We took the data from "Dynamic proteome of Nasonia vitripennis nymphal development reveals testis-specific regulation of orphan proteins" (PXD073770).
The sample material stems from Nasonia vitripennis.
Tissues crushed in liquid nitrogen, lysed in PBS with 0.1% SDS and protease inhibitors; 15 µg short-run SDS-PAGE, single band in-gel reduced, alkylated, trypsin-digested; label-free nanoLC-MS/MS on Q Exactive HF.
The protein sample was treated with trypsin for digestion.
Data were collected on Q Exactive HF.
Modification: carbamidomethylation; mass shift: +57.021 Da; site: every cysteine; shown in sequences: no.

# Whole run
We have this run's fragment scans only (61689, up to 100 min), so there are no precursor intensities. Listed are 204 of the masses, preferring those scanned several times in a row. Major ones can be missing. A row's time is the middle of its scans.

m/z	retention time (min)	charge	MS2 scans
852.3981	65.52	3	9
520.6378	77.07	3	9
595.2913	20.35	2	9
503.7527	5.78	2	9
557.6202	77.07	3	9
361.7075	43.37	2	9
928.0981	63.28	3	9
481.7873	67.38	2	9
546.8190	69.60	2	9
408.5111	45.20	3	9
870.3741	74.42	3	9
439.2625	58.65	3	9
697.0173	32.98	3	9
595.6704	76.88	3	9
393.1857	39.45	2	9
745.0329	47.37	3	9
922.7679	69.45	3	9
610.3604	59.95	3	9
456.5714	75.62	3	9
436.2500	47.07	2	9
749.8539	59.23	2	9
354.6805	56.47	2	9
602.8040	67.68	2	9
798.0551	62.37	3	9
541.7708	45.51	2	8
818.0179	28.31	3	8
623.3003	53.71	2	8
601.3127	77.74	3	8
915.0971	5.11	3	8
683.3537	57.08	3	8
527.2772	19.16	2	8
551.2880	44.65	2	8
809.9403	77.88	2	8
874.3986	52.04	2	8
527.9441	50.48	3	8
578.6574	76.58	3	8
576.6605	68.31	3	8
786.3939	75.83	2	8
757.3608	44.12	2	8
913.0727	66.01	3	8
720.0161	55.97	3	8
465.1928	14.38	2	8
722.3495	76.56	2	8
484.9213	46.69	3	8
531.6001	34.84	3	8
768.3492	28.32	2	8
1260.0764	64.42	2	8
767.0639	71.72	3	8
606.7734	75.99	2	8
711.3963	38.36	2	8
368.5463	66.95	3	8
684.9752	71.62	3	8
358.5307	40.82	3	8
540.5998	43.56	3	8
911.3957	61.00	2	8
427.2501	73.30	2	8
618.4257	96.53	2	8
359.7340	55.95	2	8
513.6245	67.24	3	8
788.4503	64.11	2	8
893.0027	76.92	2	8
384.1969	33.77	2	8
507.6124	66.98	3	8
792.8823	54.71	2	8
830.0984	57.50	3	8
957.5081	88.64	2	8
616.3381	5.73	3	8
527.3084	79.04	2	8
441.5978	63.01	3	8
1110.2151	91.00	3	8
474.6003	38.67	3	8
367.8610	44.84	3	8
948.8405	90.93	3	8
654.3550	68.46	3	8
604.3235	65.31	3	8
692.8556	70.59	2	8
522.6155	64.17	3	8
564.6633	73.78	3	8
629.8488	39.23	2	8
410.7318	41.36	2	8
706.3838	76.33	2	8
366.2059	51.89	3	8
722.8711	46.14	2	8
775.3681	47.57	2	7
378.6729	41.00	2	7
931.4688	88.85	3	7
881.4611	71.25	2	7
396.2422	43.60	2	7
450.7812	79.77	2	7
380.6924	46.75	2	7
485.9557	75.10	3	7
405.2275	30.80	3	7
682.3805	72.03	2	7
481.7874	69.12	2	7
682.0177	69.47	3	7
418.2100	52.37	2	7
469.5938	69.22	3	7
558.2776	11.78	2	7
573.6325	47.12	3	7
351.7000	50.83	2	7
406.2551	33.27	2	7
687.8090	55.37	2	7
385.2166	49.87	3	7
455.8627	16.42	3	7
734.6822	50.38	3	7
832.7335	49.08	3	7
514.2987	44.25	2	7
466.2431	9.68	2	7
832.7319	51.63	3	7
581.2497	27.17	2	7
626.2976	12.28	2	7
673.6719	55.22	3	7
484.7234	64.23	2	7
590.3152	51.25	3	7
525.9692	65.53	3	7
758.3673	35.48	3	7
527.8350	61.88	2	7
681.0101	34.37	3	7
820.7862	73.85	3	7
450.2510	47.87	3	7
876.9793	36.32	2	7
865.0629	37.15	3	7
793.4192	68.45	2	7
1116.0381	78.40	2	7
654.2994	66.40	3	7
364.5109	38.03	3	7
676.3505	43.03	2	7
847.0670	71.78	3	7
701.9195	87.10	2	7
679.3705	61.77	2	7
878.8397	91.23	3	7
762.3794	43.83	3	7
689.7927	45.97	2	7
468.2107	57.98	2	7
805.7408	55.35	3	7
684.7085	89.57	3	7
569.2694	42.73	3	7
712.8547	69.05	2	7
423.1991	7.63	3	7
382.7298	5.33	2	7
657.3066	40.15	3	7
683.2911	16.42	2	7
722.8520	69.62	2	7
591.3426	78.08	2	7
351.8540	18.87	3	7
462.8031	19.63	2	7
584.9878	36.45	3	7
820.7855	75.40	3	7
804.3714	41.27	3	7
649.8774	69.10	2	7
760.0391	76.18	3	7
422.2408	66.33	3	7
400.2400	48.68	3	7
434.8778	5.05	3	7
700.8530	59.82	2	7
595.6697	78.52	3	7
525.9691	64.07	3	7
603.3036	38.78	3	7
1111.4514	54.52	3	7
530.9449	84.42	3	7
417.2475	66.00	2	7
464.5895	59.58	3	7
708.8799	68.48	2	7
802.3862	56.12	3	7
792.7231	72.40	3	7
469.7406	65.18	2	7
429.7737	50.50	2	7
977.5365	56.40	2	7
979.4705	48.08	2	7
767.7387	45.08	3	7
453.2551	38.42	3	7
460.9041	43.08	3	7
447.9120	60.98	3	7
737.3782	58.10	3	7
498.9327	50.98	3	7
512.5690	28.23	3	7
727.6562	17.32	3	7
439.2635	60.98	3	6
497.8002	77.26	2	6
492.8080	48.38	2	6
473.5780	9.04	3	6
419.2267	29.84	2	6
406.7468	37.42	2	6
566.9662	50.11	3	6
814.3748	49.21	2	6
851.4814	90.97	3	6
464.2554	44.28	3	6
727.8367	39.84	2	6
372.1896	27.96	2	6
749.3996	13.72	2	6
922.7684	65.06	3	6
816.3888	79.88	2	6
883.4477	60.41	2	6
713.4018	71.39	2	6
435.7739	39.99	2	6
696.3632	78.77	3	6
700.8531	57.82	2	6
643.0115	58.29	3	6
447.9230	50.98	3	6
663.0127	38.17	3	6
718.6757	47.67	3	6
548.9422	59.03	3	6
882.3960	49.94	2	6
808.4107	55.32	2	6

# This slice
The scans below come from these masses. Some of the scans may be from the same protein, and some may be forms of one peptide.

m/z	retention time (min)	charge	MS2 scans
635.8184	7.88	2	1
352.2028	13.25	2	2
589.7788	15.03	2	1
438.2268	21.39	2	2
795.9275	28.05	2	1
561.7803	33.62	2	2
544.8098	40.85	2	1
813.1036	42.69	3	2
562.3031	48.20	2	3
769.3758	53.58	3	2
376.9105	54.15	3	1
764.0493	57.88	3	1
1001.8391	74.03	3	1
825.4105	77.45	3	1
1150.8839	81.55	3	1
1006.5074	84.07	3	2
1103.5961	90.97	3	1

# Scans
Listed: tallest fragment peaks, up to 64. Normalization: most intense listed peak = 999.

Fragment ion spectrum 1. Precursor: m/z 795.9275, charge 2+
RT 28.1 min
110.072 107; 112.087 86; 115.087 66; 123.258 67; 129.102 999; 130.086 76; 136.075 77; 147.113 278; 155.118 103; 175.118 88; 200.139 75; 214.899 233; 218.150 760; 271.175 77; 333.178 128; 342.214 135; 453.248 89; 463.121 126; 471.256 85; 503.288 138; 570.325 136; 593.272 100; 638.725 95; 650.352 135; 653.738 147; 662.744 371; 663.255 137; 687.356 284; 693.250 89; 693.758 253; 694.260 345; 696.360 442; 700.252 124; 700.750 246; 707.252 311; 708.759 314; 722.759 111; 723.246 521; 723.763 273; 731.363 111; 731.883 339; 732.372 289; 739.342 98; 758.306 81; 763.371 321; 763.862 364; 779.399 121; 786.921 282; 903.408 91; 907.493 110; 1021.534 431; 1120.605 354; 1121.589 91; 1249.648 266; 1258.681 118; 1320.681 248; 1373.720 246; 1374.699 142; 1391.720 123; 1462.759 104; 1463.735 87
Top candidate: KAAAEVNKEFGLDAK
Assignment confidence: 99%
Source protein: fumarate hydratase (A0A7M7TBK3)
Fragment assignments: y1+ = 147.11 | y2+ = 218.15 | y3+ = 333.18 | y5+ = 503.29 | y6+ = 650.35 | y7+ = 779.40 | y8+ = 907.49 | y9+ = 1021.53 | y10+ = 1120.61 | y11+ = 1249.65 | y12+ = 1320.68 | y13+ = 1391.72 | y13++ = 696.36 | y14+ = 1462.76 | y14++ = 731.88 | b2+ = 200.14 | b3+ = 271.18 | b4+ = 342.21 | b5+ = 471.26 | b6+ = 570.33 | b12+ = 1258.68 | b13+ = 1373.72 | b13++ = 687.36 | y1-H2O+ = 129.10 | y1-NH3+ = 130.09 | y13-NH3+ = 1374.70 | b5-H2O+ = 453.25 | p-H2O++ = 786.92

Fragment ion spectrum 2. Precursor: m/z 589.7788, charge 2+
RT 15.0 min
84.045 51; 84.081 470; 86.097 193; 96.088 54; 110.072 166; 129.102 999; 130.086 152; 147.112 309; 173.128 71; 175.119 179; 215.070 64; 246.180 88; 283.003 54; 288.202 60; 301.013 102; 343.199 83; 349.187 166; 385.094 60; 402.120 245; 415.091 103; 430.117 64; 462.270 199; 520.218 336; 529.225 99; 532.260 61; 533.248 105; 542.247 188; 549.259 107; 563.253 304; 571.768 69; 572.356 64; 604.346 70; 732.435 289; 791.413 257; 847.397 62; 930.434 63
Top candidate: unknown

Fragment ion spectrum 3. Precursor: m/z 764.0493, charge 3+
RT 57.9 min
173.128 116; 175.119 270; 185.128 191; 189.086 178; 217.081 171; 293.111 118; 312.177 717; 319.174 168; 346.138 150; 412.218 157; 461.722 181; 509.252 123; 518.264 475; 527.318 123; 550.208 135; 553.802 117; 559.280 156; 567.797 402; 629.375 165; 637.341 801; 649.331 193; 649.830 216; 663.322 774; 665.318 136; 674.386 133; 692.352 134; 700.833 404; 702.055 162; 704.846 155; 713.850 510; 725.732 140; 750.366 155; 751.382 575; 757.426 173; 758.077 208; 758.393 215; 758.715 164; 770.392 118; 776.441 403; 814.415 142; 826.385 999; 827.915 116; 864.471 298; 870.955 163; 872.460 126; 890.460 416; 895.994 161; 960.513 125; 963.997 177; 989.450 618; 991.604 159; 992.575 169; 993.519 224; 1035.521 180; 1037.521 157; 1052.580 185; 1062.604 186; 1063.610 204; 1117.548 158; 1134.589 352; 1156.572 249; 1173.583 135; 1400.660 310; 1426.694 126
Top candidate: DTFGELKVPADKYYGAQTMR
Assignment confidence: 90%
Source protein: fumarate hydratase (A0A7M7TBK3)
Fragment assignments: y1+ = 175.12 | y6+ = 663.32 | y7+ = 826.39 | y8+ = 989.45 | y9+ = 1117.55 | y9++ = 559.28 | y12+ = 1400.66 | y12++ = 700.83 | y13++ = 750.37 | y15++ = 870.96 | y17++ = 964.00 | y18++ = 1037.52 | b2+ = 217.08 | b5+ = 550.21 | b8+ = 890.46 | b11+ = 1173.58 | b3-H2O+ = 346.14 | a2+ = 189.09 | PADK internal = 412.22

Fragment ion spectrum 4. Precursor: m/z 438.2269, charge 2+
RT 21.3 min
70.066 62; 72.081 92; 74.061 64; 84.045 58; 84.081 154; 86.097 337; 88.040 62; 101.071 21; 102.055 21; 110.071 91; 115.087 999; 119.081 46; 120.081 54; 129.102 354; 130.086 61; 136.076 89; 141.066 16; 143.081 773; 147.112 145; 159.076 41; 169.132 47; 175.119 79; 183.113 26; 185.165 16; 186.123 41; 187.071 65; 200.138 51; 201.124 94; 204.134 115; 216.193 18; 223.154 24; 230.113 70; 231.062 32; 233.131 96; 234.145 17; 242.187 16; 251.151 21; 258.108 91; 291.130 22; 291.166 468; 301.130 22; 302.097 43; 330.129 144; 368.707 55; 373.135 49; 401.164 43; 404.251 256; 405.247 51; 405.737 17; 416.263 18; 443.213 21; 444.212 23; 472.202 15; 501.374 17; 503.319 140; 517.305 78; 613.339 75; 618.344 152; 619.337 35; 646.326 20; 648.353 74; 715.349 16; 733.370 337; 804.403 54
Top candidate: AADDVISGK
Assignment confidence: 99%
Source protein: fumarate hydratase (A0A7M7TBK3)
Fragment assignments: y1+ = 147.11 | y2+ = 204.13 | y3+ = 291.17 | y4+ = 404.25 | y5+ = 503.32 | y6+ = 618.34 | y7+ = 733.37 | y8+ = 804.40 | b2+ = 143.08 | b3+ = 258.11 | b4+ = 373.14 | b5+ = 472.20 | y1-H2O+ = 129.10 | y1-NH3+ = 130.09 | y2-H2O+ = 186.12 | a2+ = 115.09 | a3+ = 230.11 | AD-CO internal = 159.08 | IS-H2O internal = 183.11 | AD internal = 187.07 | IS internal = 201.12 | DD internal = 231.06 | ADD internal = 302.10 | DDV internal = 330.13 | ADDV internal = 401.16 | DDVI internal = 443.21 | V immonium = 72.08 | K-NH3 immonium = 84.08 | L/I immonium = 86.10 | D immonium = 88.04

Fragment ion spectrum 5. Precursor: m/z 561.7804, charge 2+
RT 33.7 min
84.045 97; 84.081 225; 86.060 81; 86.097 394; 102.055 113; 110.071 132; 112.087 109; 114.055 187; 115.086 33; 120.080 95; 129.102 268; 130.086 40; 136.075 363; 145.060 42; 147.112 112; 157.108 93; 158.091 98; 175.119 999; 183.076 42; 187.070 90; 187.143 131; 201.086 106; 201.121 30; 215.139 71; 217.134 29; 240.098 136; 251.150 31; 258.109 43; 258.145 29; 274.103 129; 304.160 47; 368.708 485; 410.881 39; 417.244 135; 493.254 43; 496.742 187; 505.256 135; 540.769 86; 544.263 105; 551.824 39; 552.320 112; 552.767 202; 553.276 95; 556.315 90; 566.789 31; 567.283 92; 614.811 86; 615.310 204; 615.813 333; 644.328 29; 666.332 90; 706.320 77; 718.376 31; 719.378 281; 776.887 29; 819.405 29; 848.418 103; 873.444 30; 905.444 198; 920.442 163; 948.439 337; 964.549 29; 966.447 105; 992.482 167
Top candidate: (+42.01)-ASGEYRLER
Assignment confidence: 99%
Source protein: fumarate hydratase (A0A7M7TBK3)
Fragment assignments: y1+ = 175.12 | y2+ = 304.16 | y3+ = 417.24 | y5++ = 368.71 | y8++ = 505.26 | b1+ = 114.06 | b2+ = 201.09 | b3+ = 258.11 | b6+ = 706.32 | b7+ = 819.41 | b8+ = 948.44 | y1-H2O+ = 157.11 | y1-NH3+ = 158.09 | y4-NH3+ = 556.32 | y5-NH3+ = 719.38 | y6-NH3+ = 848.42 | y7-NH3+ = 905.44 | y8-NH3+ = 992.48 | y8-NH3++ = 496.74 | b2-H2O+ = 183.08 | b3-H2O+ = 240.10 | a1+ = 86.06 | a8+ = 920.44 | SG internal = 145.06 | GE internal = 187.07 | SGE internal = 274.10 | E-H2O immonium = 84.05 | L/I immonium = 86.10 | E immonium = 102.06 | R-NH3 immonium = 112.09 | Y immonium = 136.08

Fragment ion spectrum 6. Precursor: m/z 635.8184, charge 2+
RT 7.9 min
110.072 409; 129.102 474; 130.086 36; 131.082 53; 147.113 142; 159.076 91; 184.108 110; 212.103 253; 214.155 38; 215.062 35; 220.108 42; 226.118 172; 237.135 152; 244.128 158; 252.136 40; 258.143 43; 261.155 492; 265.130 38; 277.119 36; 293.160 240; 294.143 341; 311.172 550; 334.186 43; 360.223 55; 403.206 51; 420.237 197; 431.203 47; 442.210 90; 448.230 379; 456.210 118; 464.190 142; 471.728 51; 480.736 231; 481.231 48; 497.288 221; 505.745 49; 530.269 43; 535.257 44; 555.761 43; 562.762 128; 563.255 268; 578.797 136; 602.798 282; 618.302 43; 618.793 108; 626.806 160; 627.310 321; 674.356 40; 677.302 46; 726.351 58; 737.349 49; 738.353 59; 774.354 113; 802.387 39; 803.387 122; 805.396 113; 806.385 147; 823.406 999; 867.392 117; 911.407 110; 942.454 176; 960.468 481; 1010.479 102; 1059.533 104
Top candidate: NPVHPNDHVNK
Assignment confidence: 99%
Source protein: fumarate hydratase (A0A7M7TBK3)
Fragment assignments: y1+ = 147.11 | y2+ = 261.16 | y3+ = 360.22 | y4+ = 497.29 | y6+ = 726.35 | y7+ = 823.41 | y8+ = 960.47 | y8++ = 480.74 | y9+ = 1059.53 | y9++ = 530.27 | y10++ = 578.80 | b2+ = 212.10 | b3+ = 311.17 | b4+ = 448.23 | b7+ = 774.35 | b8+ = 911.41 | b8++ = 456.21 | b9+ = 1010.48 | b9++ = 505.75 | b10++ = 562.76 | y1-H2O+ = 129.10 | y1-NH3+ = 130.09 | y2-NH3+ = 244.13 | y7-H2O+ = 805.40 | y7-NH3+ = 806.39 | y7-H2O++ = 403.21 | y8-H2O+ = 942.45 | y8-H2O++ = 471.73 | b3-H2O+ = 293.16 | b3-NH3+ = 294.14 | b4-NH3+ = 431.20 | a2+ = 184.11 | a4+ = 420.24 | p-H2O++ = 626.81 | p-NH3++ = 627.31 | VH internal = 237.14 | PVH internal = 334.19 | HPND internal = 464.19 | PNDHV internal = 563.26 | PNDHVN internal = 677.30 | H immonium = 110.07

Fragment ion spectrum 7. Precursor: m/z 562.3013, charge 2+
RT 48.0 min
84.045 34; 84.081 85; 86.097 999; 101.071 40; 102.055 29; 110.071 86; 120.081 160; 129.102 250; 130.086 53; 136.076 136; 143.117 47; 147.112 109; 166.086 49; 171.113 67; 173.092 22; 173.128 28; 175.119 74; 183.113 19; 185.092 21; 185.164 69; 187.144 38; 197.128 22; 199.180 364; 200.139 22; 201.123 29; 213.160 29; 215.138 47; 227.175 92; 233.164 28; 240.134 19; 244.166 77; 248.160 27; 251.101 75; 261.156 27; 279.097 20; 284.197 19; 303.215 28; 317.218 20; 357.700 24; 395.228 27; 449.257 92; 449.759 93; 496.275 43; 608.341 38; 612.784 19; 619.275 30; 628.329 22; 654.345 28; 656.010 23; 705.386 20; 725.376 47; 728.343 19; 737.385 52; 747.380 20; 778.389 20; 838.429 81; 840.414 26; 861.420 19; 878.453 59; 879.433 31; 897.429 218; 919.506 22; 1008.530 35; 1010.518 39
Top candidate: LLGDASATFTK
Assignment confidence: 99%
Source protein: fumarate hydratase (A0A7M7TBK3)
Fragment assignments: y1+ = 147.11 | y2+ = 248.16 | y3+ = 395.23 | y4+ = 496.28 | y6+ = 654.35 | y7+ = 725.38 | y8+ = 840.41 | y9+ = 897.43 | y10+ = 1010.52 | b2+ = 227.18 | b3+ = 284.20 | b7+ = 628.33 | y1-H2O+ = 129.10 | y1-NH3+ = 130.09 | a2+ = 199.18 | AT internal = 173.09 | K-NH3 immonium = 84.08 | L/I immonium = 86.10 | F immonium = 120.08
Probably mixed in: LGLTEYQAVK [z=2] - b2+ = 171.11 | y3+ = 317.22 | y5+ = 608.34 | y6+ = 737.39 | y7+ = 838.43 | y9+ = 1008.53

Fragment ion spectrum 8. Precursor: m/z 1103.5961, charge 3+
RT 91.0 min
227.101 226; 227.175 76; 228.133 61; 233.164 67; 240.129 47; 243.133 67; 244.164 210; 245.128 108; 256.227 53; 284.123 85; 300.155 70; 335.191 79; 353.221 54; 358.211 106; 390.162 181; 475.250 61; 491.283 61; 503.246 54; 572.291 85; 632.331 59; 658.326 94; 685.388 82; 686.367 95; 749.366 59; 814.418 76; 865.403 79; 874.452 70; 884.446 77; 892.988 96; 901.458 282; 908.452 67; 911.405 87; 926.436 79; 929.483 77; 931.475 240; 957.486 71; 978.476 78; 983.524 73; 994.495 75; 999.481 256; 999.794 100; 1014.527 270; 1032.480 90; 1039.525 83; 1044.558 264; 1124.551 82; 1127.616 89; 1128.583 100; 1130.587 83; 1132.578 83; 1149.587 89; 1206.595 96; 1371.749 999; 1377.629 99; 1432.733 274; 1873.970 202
Top candidate: no confident match

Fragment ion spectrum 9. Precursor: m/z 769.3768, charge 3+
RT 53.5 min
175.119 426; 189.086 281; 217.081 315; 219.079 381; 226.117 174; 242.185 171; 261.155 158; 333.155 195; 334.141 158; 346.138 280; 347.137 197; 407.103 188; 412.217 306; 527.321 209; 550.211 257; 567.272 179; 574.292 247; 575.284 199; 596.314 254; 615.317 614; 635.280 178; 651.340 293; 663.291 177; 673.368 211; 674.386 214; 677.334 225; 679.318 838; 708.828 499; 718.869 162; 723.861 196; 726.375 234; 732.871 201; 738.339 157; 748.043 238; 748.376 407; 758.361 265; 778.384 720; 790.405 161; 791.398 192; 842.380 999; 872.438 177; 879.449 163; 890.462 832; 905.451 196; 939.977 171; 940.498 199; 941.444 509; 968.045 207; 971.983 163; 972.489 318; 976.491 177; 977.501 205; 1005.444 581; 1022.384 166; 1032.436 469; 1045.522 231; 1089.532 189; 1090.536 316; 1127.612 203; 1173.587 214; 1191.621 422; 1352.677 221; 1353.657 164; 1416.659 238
Compared with scan 3, this peptide measures about 15.98 Da heavier. The peaks in common include that scan's b2+, b5+, b8+, b11+ and y1+. Moved by the same mass, divided by the ion's charge: that scan's y6+ to 679.32, y7+ to 842.38, y8+ to 1005.44, y9++ to 567.27, y12+ to 1416.66.
Top candidate: DTFGELKVPADKYYGAQTM(+15.99)R
Assignment confidence: 99%
Source protein: fumarate hydratase (A0A7M7TBK3)
Fragment assignments: y1+ = 175.12 | y6+ = 679.32 | y7+ = 842.38 | y8+ = 1005.44 | y9++ = 567.27 | y12+ = 1416.66 | y12++ = 708.83 | y13++ = 758.36 | y17++ = 971.98 | y18++ = 1045.52 | b2+ = 217.08 | b5+ = 550.21 | b6+ = 663.29 | b7+ = 791.40 | b8+ = 890.46 | b11+ = 1173.59 | b12++ = 651.34 | b13++ = 732.87 | y6-CH4SO+ = 615.32 | y7-CH4SO+ = 778.38 | y8-CH4SO+ = 941.44 | b3-H2O+ = 346.14 | b8-H2O+ = 872.44 | b13-H2O++ = 723.86 | a2+ = 189.09 | p-CH4SO+++ = 748.04 | LK internal = 242.19 | FGE internal = 334.14 | PADK internal = 412.22 | PADKY internal = 575.28 | PADKYY internal = 738.34 | p-CH4SO+++ isotope = 748.38 | y17++ isotope = 972.49

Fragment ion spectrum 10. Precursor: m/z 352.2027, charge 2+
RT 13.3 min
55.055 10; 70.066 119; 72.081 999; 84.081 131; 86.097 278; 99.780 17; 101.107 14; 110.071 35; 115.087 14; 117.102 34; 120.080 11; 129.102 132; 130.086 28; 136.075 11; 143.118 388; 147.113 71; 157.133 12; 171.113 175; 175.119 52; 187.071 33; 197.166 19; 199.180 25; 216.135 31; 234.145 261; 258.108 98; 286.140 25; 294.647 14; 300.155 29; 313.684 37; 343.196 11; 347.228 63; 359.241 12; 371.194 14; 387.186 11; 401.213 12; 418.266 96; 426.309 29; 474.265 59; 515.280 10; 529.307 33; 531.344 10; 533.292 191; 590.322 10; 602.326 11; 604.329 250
Top candidate: VADAISK
Assignment confidence: 99%
Source protein: fumarate hydratase (A0A7M7TBK3)
Fragment assignments: y1+ = 147.11 | y2+ = 234.15 | y3+ = 347.23 | y4+ = 418.27 | y5+ = 533.29 | y6+ = 604.33 | b2+ = 171.11 | b3+ = 286.14 | y1-H2O+ = 129.10 | y1-NH3+ = 130.09 | y2-H2O+ = 216.14 | y5-H2O+ = 515.28 | a2+ = 143.12 | p-H2O++ = 343.20 | AD internal = 187.07 | ADA internal = 258.11 | DAI internal = 300.16 | ADAI internal = 371.19 | DAIS internal = 387.19 | V immonium = 72.08 | K-NH3 immonium = 84.08 | L/I immonium = 86.10 | K immonium = 101.11

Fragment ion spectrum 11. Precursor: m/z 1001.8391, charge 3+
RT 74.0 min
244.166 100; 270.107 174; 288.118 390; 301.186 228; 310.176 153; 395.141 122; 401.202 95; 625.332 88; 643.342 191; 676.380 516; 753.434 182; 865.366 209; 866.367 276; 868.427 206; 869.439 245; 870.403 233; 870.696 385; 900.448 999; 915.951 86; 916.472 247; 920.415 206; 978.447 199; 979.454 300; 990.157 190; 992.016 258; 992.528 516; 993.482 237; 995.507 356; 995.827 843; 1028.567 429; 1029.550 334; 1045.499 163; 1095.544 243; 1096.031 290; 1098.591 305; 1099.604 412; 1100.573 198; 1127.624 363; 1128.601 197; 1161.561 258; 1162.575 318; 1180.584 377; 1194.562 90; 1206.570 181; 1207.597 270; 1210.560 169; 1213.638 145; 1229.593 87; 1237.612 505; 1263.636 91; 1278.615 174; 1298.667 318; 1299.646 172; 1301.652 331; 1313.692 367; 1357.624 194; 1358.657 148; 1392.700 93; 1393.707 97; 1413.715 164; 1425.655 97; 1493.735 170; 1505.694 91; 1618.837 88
Top candidate: ESALKNGLTEEQFNQWVKPEEMLGPK as its M+1 isotope
Assignment confidence: 99%
Source protein: fumarate hydratase (A0A7M7TBK3)
Fragment assignments: y2+ = 244.17 | y3+ = 301.19 | y8+ = 900.45 | y10+ = 1127.62 | y11+ = 1313.69 | y15++ = 915.95 | y18++ = 1095.54 | y20++ = 1180.58 | y21++ = 1237.61 | y22++ = 1301.65 | y24++ = 1393.71 | b3+ = 288.12 | b4+ = 401.20 | b6+ = 643.34 | b21++ = 1229.59 | b3-H2O+ = 270.11 | b6-H2O+ = 625.33 | b17-NH3++ = 979.45 | p-H2O+++ = 995.51 | p-NH3+++ = 995.83

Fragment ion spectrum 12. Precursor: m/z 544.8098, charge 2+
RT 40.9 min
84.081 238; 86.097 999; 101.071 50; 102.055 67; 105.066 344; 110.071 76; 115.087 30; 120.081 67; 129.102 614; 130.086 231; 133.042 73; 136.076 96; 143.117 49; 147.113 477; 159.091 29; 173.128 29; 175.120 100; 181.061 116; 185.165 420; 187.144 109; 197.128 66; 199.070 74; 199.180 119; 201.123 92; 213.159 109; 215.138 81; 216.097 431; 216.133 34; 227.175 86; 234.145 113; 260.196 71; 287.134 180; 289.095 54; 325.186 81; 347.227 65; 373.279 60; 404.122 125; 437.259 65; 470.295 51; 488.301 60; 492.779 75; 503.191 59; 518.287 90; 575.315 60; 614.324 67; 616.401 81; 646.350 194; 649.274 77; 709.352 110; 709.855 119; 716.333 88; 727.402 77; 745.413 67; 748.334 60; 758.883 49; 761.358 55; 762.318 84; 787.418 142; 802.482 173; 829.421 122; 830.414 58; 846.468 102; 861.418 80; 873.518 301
Top candidate: SQAWKDIIK
Assignment confidence: 99%
Source protein: fumarate hydratase (A0A7M7TBK3)
Fragment assignments: y1+ = 147.11 | y2+ = 260.20 | y3+ = 373.28 | y4+ = 488.30 | y5+ = 616.40 | y6+ = 802.48 | y7+ = 873.52 | y7++ = 437.26 | b2+ = 216.10 | b3+ = 287.13 | b6+ = 716.33 | b7+ = 829.42 | y1-H2O+ = 129.10 | y1-NH3+ = 130.09 | y4-H2O+ = 470.30 | y8-NH3++ = 492.78 | b2-NH3+ = 199.07 | II-CO internal = 199.18 | II internal = 227.18 | K-NH3 immonium = 84.08 | L/I immonium = 86.10 | Q immonium = 101.07 | W immonium = 159.09

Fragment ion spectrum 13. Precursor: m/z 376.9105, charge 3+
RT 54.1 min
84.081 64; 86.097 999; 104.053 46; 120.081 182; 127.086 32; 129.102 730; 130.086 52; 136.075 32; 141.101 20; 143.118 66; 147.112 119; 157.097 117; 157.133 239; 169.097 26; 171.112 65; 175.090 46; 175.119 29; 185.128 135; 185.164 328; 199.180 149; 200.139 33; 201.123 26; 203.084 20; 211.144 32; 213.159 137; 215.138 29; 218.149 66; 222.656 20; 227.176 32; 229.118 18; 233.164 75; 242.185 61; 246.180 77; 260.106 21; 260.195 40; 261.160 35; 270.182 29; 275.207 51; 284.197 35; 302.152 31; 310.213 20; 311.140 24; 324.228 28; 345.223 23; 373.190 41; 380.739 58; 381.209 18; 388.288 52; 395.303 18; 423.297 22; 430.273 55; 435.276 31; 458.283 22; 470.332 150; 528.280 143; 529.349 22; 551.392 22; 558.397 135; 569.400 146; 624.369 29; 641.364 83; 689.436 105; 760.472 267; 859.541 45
Top candidate: GVIVAMGILKK
Assignment confidence: 99%
Source protein: fumarate hydratase (A0A7M7TBK3)
Fragment assignments: y1+ = 147.11 | y2+ = 275.21 | y3+ = 388.29 | y5+ = 558.40 | y6+ = 689.44 | y6++ = 345.22 | y7+ = 760.47 | y7++ = 380.74 | y8+ = 859.54 | y8++ = 430.27 | b2+ = 157.10 | b3+ = 270.18 | y1-NH3+ = 130.09 | a2+ = 129.10 | a3+ = 242.19 | VA-CO internal = 143.12 | VA internal = 171.11 | AM-CO internal = 175.09 | VI-CO internal = 185.16 | IL-CO internal = 199.18 | AM internal = 203.08 | VI internal = 213.16 | IL internal = 227.18 | AMG internal = 260.11 | IVA internal = 284.20 | VAM internal = 302.15 | AMGI internal = 373.19 | K-NH3 immonium = 84.08 | L/I immonium = 86.10 | M immonium = 104.05

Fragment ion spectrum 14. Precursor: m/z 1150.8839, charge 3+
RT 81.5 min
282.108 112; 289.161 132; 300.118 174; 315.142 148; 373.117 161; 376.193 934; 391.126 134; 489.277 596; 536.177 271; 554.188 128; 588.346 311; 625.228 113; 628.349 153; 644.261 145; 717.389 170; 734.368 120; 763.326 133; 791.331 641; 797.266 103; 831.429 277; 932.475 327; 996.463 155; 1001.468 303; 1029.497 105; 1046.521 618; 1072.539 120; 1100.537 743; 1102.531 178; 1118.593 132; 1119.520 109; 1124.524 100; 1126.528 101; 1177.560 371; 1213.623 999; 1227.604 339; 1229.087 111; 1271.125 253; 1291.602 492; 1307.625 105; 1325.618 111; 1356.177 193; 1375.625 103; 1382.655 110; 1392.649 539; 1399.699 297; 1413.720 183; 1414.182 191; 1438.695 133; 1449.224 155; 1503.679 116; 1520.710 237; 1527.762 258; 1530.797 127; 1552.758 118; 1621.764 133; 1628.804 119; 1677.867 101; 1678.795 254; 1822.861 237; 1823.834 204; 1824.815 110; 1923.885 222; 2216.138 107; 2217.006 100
Top candidate: LYDDHFPLVIWQTGSGTQTNMNTNEVISNR
Assignment confidence: 99%
Source protein: fumarate hydratase (A0A7M7TBK3)
Fragment assignments: y2+ = 289.16 | y3+ = 376.19 | y4+ = 489.28 | y5+ = 588.35 | y6+ = 717.39 | y7+ = 831.43 | y8+ = 932.48 | y9+ = 1046.52 | y10+ = 1177.56 | y11+ = 1291.60 | y12+ = 1392.65 | y13+ = 1520.71 | y14+ = 1621.76 | y15+ = 1678.80 | y18+ = 1923.89 | y20++ = 1119.52 | b5+ = 644.26 | b6+ = 791.33 | b8+ = 1001.47 | b9+ = 1100.54 | b10+ = 1213.62 | b11+ = 1399.70 | b12+ = 1527.76 | b13+ = 1628.80 | y9-NH3+ = 1029.50 | y12-NH3+ = 1375.63 | y13-NH3+ = 1503.68 | a9+ = 1072.54 | WQ internal = 315.14

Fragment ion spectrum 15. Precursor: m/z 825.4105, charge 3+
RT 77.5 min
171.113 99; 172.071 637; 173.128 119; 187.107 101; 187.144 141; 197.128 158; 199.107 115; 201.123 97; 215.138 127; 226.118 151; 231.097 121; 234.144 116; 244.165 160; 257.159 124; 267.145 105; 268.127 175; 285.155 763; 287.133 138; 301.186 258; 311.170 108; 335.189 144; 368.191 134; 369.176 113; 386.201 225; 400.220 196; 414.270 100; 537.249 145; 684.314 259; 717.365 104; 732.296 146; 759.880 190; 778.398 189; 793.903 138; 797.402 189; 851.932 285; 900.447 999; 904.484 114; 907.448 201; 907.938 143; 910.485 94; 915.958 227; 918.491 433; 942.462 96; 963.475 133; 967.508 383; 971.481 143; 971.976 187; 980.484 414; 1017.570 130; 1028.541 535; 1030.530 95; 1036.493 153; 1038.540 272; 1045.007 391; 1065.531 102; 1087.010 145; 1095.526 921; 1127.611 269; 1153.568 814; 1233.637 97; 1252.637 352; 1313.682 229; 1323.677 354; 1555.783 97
Top candidate: NGLTEEQFNQWVKPEEMLGPK
Assignment confidence: 90%
Source protein: fumarate hydratase (A0A7M7TBK3)
Fragment assignments: y2+ = 244.17 | y3+ = 301.19 | y4+ = 414.27 | y8+ = 900.45 | y9+ = 1028.54 | y10+ = 1127.61 | y11+ = 1313.68 | y13+ = 1555.78 | y13++ = 778.40 | y14++ = 851.93 | y15++ = 915.96 | y16++ = 980.48 | y17++ = 1045.01 | y18++ = 1095.53 | b2+ = 172.07 | b3+ = 285.16 | b4+ = 386.20 | y15-NH3++ = 907.45 | y16-H2O++ = 971.48 | y16-NH3++ = 971.98 | y17-NH3++ = 1036.49 | y18-NH3++ = 1087.01 | b3-H2O+ = 267.15 | b3-NH3+ = 268.13 | b4-H2O+ = 368.19 | b4-NH3+ = 369.18 | a3+ = 257.16 | GL internal = 171.11 | LT-CO internal = 187.14 | LT-H2O internal = 197.13 | LT internal = 215.14 | TE internal = 231.10

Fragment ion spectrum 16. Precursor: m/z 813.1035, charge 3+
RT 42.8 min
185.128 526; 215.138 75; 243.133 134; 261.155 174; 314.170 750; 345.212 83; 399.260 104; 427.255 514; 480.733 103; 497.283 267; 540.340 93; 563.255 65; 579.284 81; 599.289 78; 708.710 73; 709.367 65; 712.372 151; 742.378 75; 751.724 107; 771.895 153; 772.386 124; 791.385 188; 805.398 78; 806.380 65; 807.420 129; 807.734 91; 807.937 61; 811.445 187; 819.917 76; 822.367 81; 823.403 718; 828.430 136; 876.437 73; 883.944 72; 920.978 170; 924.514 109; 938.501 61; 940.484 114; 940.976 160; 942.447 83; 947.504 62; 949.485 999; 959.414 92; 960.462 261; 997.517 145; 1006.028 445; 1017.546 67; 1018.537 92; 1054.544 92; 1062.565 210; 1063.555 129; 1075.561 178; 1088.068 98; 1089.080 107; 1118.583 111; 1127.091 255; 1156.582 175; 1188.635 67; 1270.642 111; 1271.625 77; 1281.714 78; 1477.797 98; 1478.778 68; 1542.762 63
Compared with scan 6, this peptide measures about 1166.67 Da heavier. Shared peaks include that scan's y2+, y4+, y7+, y8+ and y8++. Moved by the same mass, divided by the ion's charge: that scan's b9++ to 1089.08 (b21++ here).
Top candidate: AIELLGGQLGSKNPVHPNDHVNK
Assignment confidence: 99%
Source protein: fumarate hydratase (A0A7M7TBK3)
Fragment assignments: y2+ = 261.16 | y4+ = 497.28 | y7+ = 823.40 | y8+ = 960.46 | y8++ = 480.73 | y10+ = 1156.58 | y11+ = 1270.64 | y14+ = 1542.76 | y14++ = 771.90 | y15++ = 828.43 | y17++ = 920.98 | y18++ = 949.49 | y19++ = 1006.03 | y20++ = 1062.57 | y20+++ = 708.71 | y21++ = 1127.09 | y21+++ = 751.72 | b2+ = 185.13 | b3+ = 314.17 | b4+ = 427.26 | b5+ = 540.34 | b13+ = 1281.71 | b21++ = 1089.08 | y7-H2O+ = 805.40 | y7-NH3+ = 806.38 | y8-H2O+ = 942.45 | y15-NH3++ = 819.92 | y16-NH3++ = 883.94 | y18-H2O++ = 940.48 | y18-NH3++ = 940.98 | y19-NH3++ = 997.52 | y21-NH3++ = 1118.58 | a4+ = 399.26 | p-NH3+++ = 807.42 | IE-CO internal = 215.14 | IE internal = 243.13 | PNDHV internal = 563.26
Probably mixed in: RNDNVLVLCETYHQDM(+15.99)SPTK [z=3] - y3+ = 345.21 | y5+ = 579.28 | b5+ = 599.29 | b6+ = 712.37 | b7+ = 811.45 | y7+ = 822.37

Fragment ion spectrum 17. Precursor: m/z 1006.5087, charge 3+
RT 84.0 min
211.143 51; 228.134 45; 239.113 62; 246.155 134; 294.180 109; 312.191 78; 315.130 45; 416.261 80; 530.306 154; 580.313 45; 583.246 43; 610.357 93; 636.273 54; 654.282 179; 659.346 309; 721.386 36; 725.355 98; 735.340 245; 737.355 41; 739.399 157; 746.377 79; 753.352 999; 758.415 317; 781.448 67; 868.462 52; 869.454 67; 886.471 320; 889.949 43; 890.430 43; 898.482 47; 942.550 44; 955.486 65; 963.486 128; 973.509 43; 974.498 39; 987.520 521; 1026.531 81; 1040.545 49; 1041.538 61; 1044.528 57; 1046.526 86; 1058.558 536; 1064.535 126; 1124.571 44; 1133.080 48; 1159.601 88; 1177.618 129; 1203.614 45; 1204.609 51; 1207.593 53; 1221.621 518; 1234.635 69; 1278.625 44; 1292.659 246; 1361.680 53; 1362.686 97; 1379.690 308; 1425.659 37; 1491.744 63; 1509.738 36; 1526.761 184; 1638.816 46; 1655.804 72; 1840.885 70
Top candidate: THTQDAVPLTLGQEFSAYATQVENGIAR
Assignment confidence: 99%
Source protein: fumarate hydratase (A0A7M7TBK3)
Fragment assignments: y2+ = 246.16 | y4+ = 416.26 | y5+ = 530.31 | y6+ = 659.35 | y7+ = 758.42 | y8+ = 886.47 | y9+ = 987.52 | y10+ = 1058.56 | y11+ = 1221.62 | y12+ = 1292.66 | y13+ = 1379.69 | y14+ = 1526.76 | y15+ = 1655.80 | y17+ = 1840.89 | y21++ = 1133.08 | b2+ = 239.11 | b5+ = 583.25 | b6+ = 654.28 | b7+ = 753.35 | b9+ = 963.49 | b10+ = 1064.54 | b11+ = 1177.62 | b12+ = 1234.64 | b13+ = 1362.69 | b14+ = 1491.74 | b14++ = 746.38 | b15+ = 1638.82 | y8-H2O+ = 868.46 | y8-NH3+ = 869.45 | y10-H2O+ = 1040.55 | y10-NH3+ = 1041.54 | y11-H2O+ = 1203.61 | y13-H2O+ = 1361.68 | y14-NH3+ = 1509.74 | y21-NH3++ = 1124.57 | b6-H2O+ = 636.27 | b7-H2O+ = 735.34 | b10-H2O+ = 1046.53 | b11-H2O+ = 1159.60 | b11-H2O++ = 580.31 | b17-NH3++ = 890.43 | a7+ = 725.36 | PL internal = 211.14 | QV internal = 228.13 | PLT-H2O internal = 294.18 | PLT internal = 312.19 | QDA internal = 315.13 | PLTLGQ internal = 610.36 | y11-H2O+ isotope = 1204.61

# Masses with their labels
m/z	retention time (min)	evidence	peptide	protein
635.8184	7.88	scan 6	NPVHPNDHVNK	fumarate hydratase (A0A7M7TBK3)
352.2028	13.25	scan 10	VADAISK	fumarate hydratase (A0A7M7TBK3)
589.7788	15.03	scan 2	not assigned	-
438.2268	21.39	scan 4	AADDVISGK	fumarate hydratase (A0A7M7TBK3)
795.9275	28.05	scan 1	KAAAEVNKEFGLDAK	fumarate hydratase (A0A7M7TBK3)
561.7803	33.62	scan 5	(+42.01)-ASGEYRLER	fumarate hydratase (A0A7M7TBK3)
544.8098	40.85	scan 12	SQAWKDIIK	fumarate hydratase (A0A7M7TBK3)
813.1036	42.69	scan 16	AIELLGGQLGSKNPVHPNDHVNK	fumarate hydratase (A0A7M7TBK3)
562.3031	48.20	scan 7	LLGDASATFTK	fumarate hydratase (A0A7M7TBK3)
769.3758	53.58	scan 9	DTFGELKVPADKYYGAQTM(+15.99)R	fumarate hydratase (A0A7M7TBK3)
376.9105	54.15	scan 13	GVIVAMGILKK	fumarate hydratase (A0A7M7TBK3)
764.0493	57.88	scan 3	DTFGELKVPADKYYGAQTMR	fumarate hydratase (A0A7M7TBK3)
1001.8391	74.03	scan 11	ESALKNGLTEEQFNQWVKPEEMLGPK as its M+1 isotope	fumarate hydratase (A0A7M7TBK3)
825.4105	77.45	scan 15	NGLTEEQFNQWVKPEEMLGPK	fumarate hydratase (A0A7M7TBK3)
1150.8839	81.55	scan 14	LYDDHFPLVIWQTGSGTQTNMNTNEVISNR	fumarate hydratase (A0A7M7TBK3)
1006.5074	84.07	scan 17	THTQDAVPLTLGQEFSAYATQVENGIAR	fumarate hydratase (A0A7M7TBK3)
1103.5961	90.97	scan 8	not assigned	-

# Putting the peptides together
- Scans 1, 3, 4, 5, 6, 7, 9, 10, 11, 12, 13, 14, 15, 16 and 17: 14 peptides of fumarate hydratase (A0A7M7TBK3). These scans cover residues 43-71, 88-181, 220-228, 232-259, 420-430 and 482-507 of its 507 residues.